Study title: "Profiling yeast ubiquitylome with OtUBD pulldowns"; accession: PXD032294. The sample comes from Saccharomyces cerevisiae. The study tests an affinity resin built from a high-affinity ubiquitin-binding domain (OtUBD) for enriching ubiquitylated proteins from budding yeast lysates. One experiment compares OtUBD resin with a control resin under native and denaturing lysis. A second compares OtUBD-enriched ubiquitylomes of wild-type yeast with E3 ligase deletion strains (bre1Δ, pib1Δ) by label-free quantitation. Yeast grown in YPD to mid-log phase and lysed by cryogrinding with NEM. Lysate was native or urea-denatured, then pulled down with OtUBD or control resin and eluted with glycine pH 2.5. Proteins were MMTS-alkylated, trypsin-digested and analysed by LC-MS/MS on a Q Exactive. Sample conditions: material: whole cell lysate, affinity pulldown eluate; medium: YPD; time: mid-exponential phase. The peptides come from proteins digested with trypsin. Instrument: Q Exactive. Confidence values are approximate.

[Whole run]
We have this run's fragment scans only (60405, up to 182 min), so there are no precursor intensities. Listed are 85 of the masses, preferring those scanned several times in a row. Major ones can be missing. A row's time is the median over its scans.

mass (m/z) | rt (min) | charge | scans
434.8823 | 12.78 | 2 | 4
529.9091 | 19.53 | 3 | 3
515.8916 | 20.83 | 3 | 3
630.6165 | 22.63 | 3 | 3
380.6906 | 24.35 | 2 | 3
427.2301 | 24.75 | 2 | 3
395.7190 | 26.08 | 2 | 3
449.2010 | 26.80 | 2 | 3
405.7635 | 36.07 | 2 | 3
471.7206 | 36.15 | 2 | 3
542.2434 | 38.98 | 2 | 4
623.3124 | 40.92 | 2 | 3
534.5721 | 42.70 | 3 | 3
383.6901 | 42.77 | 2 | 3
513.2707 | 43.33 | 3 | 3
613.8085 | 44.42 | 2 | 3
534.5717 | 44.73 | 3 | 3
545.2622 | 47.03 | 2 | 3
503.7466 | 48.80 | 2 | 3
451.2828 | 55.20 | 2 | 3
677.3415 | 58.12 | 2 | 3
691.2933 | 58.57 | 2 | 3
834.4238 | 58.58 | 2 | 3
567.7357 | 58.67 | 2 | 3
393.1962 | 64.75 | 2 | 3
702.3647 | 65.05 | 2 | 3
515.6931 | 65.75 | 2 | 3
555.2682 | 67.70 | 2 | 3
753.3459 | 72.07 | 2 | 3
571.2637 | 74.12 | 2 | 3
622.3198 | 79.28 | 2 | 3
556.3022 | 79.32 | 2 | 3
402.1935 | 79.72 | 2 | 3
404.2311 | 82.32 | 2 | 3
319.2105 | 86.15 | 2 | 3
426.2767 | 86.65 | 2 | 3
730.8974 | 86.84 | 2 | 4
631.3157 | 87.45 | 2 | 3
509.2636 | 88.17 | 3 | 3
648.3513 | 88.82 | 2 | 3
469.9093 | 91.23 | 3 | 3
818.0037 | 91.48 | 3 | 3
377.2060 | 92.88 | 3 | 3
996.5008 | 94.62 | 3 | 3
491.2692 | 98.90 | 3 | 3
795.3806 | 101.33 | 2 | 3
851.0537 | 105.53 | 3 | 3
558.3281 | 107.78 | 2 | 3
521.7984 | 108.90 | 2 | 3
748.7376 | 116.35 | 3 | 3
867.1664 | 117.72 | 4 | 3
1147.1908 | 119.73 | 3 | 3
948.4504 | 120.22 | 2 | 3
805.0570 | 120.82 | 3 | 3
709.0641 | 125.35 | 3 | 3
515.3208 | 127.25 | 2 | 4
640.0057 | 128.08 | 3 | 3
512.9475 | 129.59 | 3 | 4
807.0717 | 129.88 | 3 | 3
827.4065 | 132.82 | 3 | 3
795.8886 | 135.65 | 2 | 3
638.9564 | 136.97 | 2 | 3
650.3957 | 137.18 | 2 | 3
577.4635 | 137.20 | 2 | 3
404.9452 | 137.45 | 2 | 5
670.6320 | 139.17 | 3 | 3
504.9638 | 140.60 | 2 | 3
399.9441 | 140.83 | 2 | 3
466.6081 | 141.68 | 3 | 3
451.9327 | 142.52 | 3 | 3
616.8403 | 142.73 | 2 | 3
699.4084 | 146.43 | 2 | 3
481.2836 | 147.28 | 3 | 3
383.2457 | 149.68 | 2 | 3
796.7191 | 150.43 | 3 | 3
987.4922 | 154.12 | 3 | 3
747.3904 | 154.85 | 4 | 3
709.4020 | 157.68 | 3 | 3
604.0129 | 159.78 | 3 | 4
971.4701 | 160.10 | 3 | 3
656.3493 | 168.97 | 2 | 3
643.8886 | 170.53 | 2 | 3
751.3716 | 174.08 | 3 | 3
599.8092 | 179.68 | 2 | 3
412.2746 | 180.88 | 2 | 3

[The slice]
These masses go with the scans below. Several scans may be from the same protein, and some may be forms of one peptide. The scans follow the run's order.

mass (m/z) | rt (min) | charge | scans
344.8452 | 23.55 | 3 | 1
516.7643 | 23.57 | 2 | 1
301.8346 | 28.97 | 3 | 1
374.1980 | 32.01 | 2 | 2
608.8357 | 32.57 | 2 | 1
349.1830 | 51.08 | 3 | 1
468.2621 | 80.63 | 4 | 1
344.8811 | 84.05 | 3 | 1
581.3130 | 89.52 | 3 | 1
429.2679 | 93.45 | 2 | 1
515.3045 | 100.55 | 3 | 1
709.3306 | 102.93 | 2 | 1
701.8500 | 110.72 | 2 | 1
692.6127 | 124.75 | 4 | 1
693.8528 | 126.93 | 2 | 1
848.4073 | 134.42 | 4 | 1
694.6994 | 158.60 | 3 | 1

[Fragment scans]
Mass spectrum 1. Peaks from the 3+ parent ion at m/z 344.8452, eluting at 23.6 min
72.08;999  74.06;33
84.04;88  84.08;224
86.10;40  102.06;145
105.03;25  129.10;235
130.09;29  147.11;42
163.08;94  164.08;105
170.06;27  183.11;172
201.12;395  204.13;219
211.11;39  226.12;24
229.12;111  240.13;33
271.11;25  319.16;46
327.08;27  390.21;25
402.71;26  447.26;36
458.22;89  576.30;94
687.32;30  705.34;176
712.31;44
Rank 1: VEVEEKDGK
Probability: 99%
Fragment assignments: 147.11 [y1+] | 74.06 [y1++] | 204.13 [y2+] | 319.16 [y3+] | 447.26 [y4+] | 576.30 [y5+] | 705.34 [y6+] | 402.71 [y7++] | 229.12 [b2+] | 129.10 [y1-H2O+] | 130.09 [y1-NH3+] | 687.32 [y6-H2O+] | 458.22 [y8-H2O++] | 211.11 [b2-H2O+] | 201.12 [a2+] | 72.08 [imm. V] | 84.04 [imm. E-H2O] | 84.08 [imm. K-NH3] | 102.06 [imm. E]

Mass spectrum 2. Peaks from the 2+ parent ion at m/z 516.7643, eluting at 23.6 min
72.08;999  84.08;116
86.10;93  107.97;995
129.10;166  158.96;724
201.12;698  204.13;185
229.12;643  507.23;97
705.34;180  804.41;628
Same neutral mass as scan 1, in a different charge state and at about the same time. The peaks in common include scan 1's b2+, y2+ and y6+.
Rank 1: VEVEEKDGK
Probability: 90%
Fragment assignments: 204.13 [y2+] | 705.34 [y6+] | 804.41 [y7+] | 229.12 [b2+] | 129.10 [y1-H2O+] | 201.12 [a2+] | 72.08 [imm. V] | 84.08 [imm. K-NH3]

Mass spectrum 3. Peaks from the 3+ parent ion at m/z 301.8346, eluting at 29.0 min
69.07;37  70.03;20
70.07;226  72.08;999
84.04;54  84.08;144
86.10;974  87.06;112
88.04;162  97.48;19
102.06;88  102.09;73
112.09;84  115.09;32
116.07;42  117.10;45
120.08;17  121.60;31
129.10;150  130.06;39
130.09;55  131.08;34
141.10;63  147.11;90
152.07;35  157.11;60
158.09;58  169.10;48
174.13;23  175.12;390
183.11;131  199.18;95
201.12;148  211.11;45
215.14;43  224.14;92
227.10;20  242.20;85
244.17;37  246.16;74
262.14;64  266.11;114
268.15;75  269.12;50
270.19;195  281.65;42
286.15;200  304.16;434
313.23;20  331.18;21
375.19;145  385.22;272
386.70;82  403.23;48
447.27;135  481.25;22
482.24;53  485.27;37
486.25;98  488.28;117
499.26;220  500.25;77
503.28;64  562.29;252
Rank 1: LEVDGSKR
Probability: 95%
Fragment assignments: 175.12 [y1+] | 447.27 [y4+] | 224.14 [y4++] | 562.29 [y5+] | 281.65 [y5++] | 331.18 [y6++] | 157.11 [y1-H2O+] | 158.09 [y1-NH3+] | 386.70 [y7-H2O++] | 215.14 [a2+] | 72.08 [imm. V] | 84.04 [imm. E-H2O] | 84.08 [imm. K-NH3] | 86.10 [imm. L/I] | 88.04 [imm. D] | 102.06 [imm. E] | 112.09 [imm. R-NH3]

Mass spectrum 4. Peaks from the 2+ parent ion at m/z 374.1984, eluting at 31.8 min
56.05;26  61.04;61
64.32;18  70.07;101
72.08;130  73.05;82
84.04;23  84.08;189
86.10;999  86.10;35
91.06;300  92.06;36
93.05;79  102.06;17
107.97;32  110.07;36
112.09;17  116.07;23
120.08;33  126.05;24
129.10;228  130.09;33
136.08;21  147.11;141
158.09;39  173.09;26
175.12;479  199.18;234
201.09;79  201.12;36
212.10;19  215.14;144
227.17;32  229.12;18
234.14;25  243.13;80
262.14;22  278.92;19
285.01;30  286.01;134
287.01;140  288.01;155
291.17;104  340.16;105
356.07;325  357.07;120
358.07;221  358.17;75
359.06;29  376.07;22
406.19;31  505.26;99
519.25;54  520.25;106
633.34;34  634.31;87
Rank 1: LEVDGSK
Probability: 99%
Fragment assignments: 147.11 [y1+] | 234.14 [y2+] | 291.17 [y3+] | 406.19 [y4+] | 505.26 [y5+] | 634.31 [y6+] | 243.13 [b2+] | 129.10 [y1-H2O+] | 130.09 [y1-NH3+] | 215.14 [a2+] | 72.08 [imm. V] | 84.04 [imm. E-H2O] | 84.08 [imm. K-NH3] | 86.10 [imm. L/I] | 102.06 [imm. E]

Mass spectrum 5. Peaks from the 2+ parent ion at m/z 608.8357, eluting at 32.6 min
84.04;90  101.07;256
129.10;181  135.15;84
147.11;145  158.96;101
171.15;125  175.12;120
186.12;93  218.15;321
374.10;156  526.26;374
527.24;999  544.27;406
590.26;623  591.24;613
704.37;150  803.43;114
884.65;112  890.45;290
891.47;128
Rank 1: unidentified

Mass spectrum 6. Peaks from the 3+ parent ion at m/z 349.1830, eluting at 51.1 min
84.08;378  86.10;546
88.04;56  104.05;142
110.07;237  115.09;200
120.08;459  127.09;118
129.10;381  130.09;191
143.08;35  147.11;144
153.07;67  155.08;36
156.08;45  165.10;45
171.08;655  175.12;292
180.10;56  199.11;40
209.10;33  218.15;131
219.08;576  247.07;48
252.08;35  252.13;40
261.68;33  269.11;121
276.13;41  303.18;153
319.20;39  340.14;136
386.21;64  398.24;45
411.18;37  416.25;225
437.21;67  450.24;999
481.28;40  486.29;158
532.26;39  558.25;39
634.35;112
Rank 1: AAMHAFPTAK with an M+1 precursor
Probability: 99%
Fragment assignments: 147.11 [y1+] | 218.15 [y2+] | 319.20 [y3+] | 416.25 [y4+] | 634.35 [y6+] | 386.21 [y7++] | 143.08 [b2+] | 411.18 [b4+] | 129.10 [y1-H2O+] | 130.09 [y1-NH3+] | 398.24 [y4-H2O+] | 115.09 [a2+] | 340.14 [int(AMH)] | 84.08 [imm. K-NH3] | 104.05 [imm. M] | 110.07 [imm. H] | 120.08 [imm. F]

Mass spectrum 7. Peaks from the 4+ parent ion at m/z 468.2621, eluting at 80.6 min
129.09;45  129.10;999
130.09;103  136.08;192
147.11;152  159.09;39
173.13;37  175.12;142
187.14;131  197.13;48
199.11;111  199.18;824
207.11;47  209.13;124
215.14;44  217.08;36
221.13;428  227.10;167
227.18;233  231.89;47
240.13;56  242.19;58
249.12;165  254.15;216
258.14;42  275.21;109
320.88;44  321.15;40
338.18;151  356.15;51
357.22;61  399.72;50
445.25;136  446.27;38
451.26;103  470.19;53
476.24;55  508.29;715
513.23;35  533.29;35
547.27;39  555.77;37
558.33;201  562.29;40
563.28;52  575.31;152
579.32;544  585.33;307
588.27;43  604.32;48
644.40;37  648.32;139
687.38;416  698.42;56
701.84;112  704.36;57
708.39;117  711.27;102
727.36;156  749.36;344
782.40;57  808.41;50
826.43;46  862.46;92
Rank 1: LILKPEENALTDEEKK
Probability: 90%
Fragment assignments: 147.11 [y1+] | 275.21 [y2+] | 533.29 [y4+] | 648.32 [y5+] | 749.36 [y6+] | 862.46 [y7+] | 701.84 [y12++] | 227.18 [b2+] | 575.31 [b15+++] | 129.10 [y1-H2O+] | 130.09 [y1-NH3+] | 258.14 [y4-H2O++] | 199.18 [a2+] | 356.15 [int(PEE)] | 470.19 [int(PEEN)]

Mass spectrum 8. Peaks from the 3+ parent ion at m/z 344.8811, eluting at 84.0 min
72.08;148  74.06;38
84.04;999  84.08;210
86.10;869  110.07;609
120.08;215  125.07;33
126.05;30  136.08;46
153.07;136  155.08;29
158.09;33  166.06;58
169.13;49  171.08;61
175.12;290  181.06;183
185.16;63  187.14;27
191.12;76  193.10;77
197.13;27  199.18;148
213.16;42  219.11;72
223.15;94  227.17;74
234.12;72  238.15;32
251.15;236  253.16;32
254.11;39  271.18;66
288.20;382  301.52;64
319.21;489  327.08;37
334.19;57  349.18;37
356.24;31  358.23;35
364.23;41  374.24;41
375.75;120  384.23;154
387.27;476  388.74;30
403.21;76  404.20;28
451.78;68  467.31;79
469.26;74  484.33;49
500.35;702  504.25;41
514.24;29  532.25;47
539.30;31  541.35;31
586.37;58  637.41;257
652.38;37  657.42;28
Rank 1: LGPLLNHLR
Probability: 55%
Also possible: another sequence or form (45%)
Fragment assignments: 175.12 [y1+] | 288.20 [y2+] | 539.30 [y4+] | 652.38 [y5+] | 158.09 [y1-NH3+] | 271.18 [y2-NH3+] | 86.10 [imm. L/I] | 110.07 [imm. H]

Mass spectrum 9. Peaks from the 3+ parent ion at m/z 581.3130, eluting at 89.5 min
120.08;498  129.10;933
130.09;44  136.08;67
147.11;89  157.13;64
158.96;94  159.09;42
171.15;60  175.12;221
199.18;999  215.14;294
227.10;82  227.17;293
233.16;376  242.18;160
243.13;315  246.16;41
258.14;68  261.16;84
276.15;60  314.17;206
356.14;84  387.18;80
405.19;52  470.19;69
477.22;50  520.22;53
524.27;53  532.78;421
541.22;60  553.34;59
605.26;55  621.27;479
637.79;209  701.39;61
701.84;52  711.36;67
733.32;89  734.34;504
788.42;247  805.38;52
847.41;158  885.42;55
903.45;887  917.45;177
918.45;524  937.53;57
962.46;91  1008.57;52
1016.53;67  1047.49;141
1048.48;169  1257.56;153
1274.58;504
Against scan 7, this peptide measures about 128.10 Da lighter. The peaks in common include that scan's b2+ and y1+. Moved by the same mass, divided by the ion's charge: scan 7's y4+ to 405.19 (y3+ here), y5+ to 520.22 (y4+ here), y6+ to 621.27 (y5+ here), y12++ to 637.79 (y11++ here).
Rank 1: LILKPEENALTDEEK
Probability: 99%
Fragment assignments: 147.11 [y1+] | 276.15 [y2+] | 405.19 [y3+] | 520.22 [y4+] | 621.27 [y5+] | 805.38 [y7+] | 1048.48 [y9+] | 1274.58 [y11+] | 637.79 [y11++] | 701.84 [y12++] | 227.17 [b2+] | 937.53 [b8+] | 1008.57 [b9+] | 129.10 [y1-H2O+] | 130.09 [y1-NH3+] | 258.14 [y2-H2O+] | 387.18 [y3-H2O+] | 1257.56 [y11-NH3+] | 199.18 [a2+] | 356.14 [int(PEE)] | 470.19 [int(PEEN)]

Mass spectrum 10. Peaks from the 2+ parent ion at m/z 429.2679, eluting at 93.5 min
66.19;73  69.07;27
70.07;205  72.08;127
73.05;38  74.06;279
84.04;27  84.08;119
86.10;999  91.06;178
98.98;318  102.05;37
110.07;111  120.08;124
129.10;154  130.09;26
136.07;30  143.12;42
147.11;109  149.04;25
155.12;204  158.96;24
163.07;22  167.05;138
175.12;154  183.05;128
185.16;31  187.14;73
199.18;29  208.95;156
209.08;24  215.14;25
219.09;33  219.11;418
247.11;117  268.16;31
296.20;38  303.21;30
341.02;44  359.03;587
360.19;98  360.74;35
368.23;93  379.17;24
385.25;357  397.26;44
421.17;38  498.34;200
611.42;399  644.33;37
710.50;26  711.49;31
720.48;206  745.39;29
Rank 1: M(+15.99)VLIPIR
Probability: 99%
Fragment assignments: 175.12 [y1+] | 385.25 [y3+] | 498.34 [y4+] | 611.42 [y5+] | 247.11 [b2+] | 360.19 [b3+] | 368.23 [y3-NH3+] | 296.20 [b3-CH4SO+] | 219.11 [a2+] | 397.26 [precursor-CH4SO++] | 70.07 [imm. P] | 72.08 [imm. V] | 86.10 [imm. L/I]

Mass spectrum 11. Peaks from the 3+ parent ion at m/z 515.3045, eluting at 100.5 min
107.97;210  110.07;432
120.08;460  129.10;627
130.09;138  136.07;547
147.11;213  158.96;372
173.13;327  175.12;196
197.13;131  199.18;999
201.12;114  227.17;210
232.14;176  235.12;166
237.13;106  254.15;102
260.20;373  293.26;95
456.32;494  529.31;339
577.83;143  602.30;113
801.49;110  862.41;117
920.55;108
Rank 1: LIYPHVEHVPVLK
Probability: 99%
Fragment assignments: 147.11 [y1+] | 260.20 [y2+] | 456.32 [y4+] | 920.55 [y8+] | 529.31 [y9++] | 577.83 [y10++] | 227.17 [b2+] | 129.10 [y1-H2O+] | 130.09 [y1-NH3+] | 199.18 [a2+] | 197.13 [int(VP)] | 235.12 [int(PH)] | 237.13 [int(HV)] | 110.07 [imm. H] | 136.07 [imm. Y]

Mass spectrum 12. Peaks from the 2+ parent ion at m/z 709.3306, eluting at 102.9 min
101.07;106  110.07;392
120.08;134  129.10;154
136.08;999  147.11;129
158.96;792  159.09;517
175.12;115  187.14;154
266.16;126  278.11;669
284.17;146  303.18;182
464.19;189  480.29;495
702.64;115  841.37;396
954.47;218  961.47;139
Rank 1: not identified

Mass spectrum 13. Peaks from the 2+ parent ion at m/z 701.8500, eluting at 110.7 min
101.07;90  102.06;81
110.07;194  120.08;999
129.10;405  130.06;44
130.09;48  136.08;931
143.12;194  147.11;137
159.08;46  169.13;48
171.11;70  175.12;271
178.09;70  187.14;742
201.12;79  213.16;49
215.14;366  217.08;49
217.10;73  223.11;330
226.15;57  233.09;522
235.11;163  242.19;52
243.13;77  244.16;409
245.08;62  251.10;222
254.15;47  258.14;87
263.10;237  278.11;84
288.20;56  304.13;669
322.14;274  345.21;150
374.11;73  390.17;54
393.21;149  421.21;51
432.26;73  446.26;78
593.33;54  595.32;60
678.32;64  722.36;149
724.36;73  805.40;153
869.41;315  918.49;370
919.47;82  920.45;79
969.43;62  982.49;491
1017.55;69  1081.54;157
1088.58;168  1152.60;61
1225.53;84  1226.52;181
Rank 1: YSAVLM(+15.99)EFTTPK
Probability: 99%
Fragment assignments: 147.11 [y1+] | 244.16 [y2+] | 345.21 [y3+] | 446.26 [y4+] | 593.33 [y5+] | 722.36 [y6+] | 869.41 [y7+] | 982.49 [y8+] | 1152.60 [y10+] | 251.10 [b2+] | 322.14 [b3+] | 421.21 [b4+] | 129.10 [y1-H2O+] | 130.09 [y1-NH3+] | 226.15 [y2-H2O+] | 805.40 [y7-CH4SO+] | 918.49 [y8-CH4SO+] | 233.09 [b2-H2O+] | 304.13 [b3-H2O+] | 223.11 [a2+] | 393.21 [a4+] | 143.12 [int(AV-CO)] | 159.08 [int(SA)] | 171.11 [int(AV)] | 213.16 [int(VL)] | 258.14 [int(SAV)] | 102.06 [imm. E] | 120.08 [imm. F] | 136.08 [imm. Y]

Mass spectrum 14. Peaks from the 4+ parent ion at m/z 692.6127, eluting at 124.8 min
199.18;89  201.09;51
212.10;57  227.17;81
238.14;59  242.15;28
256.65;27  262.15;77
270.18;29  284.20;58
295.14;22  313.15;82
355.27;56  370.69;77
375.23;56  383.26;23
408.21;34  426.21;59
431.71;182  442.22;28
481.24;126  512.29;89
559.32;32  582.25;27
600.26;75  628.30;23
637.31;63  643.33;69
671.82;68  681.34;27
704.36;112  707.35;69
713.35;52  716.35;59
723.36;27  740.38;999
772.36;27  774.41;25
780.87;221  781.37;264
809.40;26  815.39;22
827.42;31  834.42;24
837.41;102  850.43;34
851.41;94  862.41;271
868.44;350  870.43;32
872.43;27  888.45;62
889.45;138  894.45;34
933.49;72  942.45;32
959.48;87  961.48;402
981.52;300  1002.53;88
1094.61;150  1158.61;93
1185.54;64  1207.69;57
Rank 1: HNRPEVEVPNTSAELLLQPMHISR
Probability: 99%
Fragment assignments: 262.15 [y2+] | 375.23 [y3+] | 512.29 [y4+] | 256.65 [y4++] | 643.33 [y5+] | 740.38 [y6+] | 370.69 [y6++] | 868.44 [y7+] | 981.52 [y8+] | 1094.61 [y9+] | 1207.69 [y10+] | 408.21 [b3+] | 862.41 [b7+] | 431.71 [b7++] | 961.48 [b8+] | 481.24 [b8++] | 637.31 [b11++] | 716.35 [b13++] | 780.87 [b14++] | 837.41 [b15++] | 723.36 [y6-NH3+] | 850.43 [y7-H2O+] | 851.41 [y7-NH3+] | 426.21 [y7-NH3++] | 628.30 [b11-H2O++] | 671.82 [b12-H2O++] | 707.35 [b13-H2O++] | 772.36 [b14-NH3++] | 834.42 [a7+] | 933.49 [a8+] | 199.18 [int(LL-CO)] | 201.09 [int(AE)] | 212.10 [int(PN)] | 227.17 [int(LL)] | 242.15 [int(LQ)] | 295.14 [int(PNT-H2O)] | 313.15 [int(PNT)] | 600.26 [int(PNTSAE)] | 781.37 [b14++ iso1]

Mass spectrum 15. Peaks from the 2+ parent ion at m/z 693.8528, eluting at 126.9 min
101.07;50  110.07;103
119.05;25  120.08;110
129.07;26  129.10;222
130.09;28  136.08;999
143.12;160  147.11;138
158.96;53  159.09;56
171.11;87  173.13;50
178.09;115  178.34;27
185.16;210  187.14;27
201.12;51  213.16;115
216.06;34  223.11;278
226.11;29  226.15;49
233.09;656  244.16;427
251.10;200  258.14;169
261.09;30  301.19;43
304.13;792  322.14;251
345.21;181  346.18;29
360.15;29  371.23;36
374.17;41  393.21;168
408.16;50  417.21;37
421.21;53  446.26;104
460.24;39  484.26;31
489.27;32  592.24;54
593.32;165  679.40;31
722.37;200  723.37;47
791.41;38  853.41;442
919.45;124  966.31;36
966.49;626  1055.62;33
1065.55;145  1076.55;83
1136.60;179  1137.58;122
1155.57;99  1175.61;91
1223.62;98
Compared with scan 13, this peptide measures about 15.99 Da lighter. Shared peaks include scan 13's b3+, b4+, y1+, y2+, y3+, y4+, y5+ and y6+. Shifted by that mass: scan 13's y7+ to 853.41, y8+ to 966.49, y10+ to 1136.60.
Rank 1: YSAVLMEFTTPK
Probability: 99%
Fragment assignments: 147.11 [y1+] | 244.16 [y2+] | 345.21 [y3+] | 446.26 [y4+] | 593.32 [y5+] | 722.37 [y6+] | 853.41 [y7+] | 966.49 [y8+] | 1136.60 [y10+] | 1223.62 [y11+] | 251.10 [b2+] | 322.14 [b3+] | 421.21 [b4+] | 129.10 [y1-H2O+] | 130.09 [y1-NH3+] | 226.15 [y2-H2O+] | 233.09 [b2-H2O+] | 304.13 [b3-H2O+] | 223.11 [a2+] | 393.21 [a4+] | 143.12 [int(AV-CO)] | 171.11 [int(AV)] | 185.16 [int(VL-CO)] | 213.16 [int(VL)] | 258.14 [int(SAV)] | 261.09 [int(ME)] | 371.23 [int(SAVL)] | 374.17 [int(LME)] | 408.16 [int(MEF)] | 120.08 [imm. F] | 136.08 [imm. Y]

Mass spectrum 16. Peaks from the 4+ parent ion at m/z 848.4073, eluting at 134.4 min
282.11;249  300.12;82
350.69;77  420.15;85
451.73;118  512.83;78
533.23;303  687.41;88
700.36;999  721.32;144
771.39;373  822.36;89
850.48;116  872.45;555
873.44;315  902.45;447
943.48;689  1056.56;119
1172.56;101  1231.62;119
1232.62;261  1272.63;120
Rank 1: unknown

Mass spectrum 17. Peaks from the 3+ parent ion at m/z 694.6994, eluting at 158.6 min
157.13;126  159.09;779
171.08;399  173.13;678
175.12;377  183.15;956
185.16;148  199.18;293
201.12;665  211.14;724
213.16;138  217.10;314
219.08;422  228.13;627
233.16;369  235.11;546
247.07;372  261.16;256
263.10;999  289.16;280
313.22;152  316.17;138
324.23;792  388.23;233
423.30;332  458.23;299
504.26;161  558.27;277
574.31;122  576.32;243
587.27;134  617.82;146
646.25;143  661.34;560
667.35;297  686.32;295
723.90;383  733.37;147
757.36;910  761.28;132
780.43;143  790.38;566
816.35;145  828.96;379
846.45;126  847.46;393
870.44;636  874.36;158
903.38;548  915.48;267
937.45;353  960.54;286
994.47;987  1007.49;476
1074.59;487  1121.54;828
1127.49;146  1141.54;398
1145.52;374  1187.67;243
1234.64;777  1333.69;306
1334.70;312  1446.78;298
Rank 1: FDYPILVINHLAQGYYR
Probability: 99%
Fragment assignments: 175.12 [y1+] | 558.27 [y4+] | 686.32 [y5+] | 757.36 [y6+] | 870.44 [y7+] | 1007.49 [y8+] | 504.26 [y8++] | 1121.54 [y9+] | 1234.64 [y10+] | 617.82 [y10++] | 1333.69 [y11+] | 667.35 [y11++] | 1446.78 [y12+] | 723.90 [y12++] | 780.43 [y13++] | 828.96 [y14++] | 263.10 [b2+] | 235.11 [a2+] | 324.23 [int(PIL)] | 423.30 [int(PILV)] | 1334.70 [y11+ iso1]
Further peaks fit a co-eluting peptide: FPAFIWQTWSNDEGPER (3+), giving 316.17 [b3+] | 458.23 [y4+] | 576.32 [b5+] | 587.27 [y5+] | 816.35 [y7+] | 903.38 [y8+]

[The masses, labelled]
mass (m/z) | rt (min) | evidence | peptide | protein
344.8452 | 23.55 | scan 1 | VEVEEKDGK | TMA108
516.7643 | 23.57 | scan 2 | VEVEEKDGK | TMA108
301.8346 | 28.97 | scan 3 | LEVDGSKR | MNN11
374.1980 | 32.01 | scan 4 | LEVDGSK | MNN11
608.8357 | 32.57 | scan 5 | unassigned | -
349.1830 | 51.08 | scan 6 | AAMHAFPTAK with an M+1 precursor | MNN11
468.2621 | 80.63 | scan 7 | LILKPEENALTDEEKK | MNN11
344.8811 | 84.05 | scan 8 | LGPLLNHLR (uncertain) | OSW7, if the peptide is right
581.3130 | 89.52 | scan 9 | LILKPEENALTDEEK | MNN11
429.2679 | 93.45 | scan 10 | M(+15.99)VLIPIR | YIP1
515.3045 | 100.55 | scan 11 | LIYPHVEHVPVLK | MNN11
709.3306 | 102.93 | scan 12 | unassigned | -
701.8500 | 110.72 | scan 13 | YSAVLM(+15.99)EFTTPK | SVF1
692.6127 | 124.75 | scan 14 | HNRPEVEVPNTSAELLLQPMHISR | ARC19
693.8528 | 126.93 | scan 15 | YSAVLMEFTTPK | SVF1
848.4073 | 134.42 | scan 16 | unassigned | -
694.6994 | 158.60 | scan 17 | FDYPILVINHLAQGYYR | TMA108

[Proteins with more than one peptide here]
- Scans 1, 2 and 17: 2 peptides of Protein TMA108 (TMA108, P40462). These scans cover residues 497-505 and 559-575 of its 946 residues.
- Scans 3, 4, 6, 7, 9 and 11: 6 peptides of Probable alpha-1,6-mannosyltransferase MNN11 (MNN11, P46985). These scans cover residues 83-95, 107-130 and 225-234 of its 422 residues.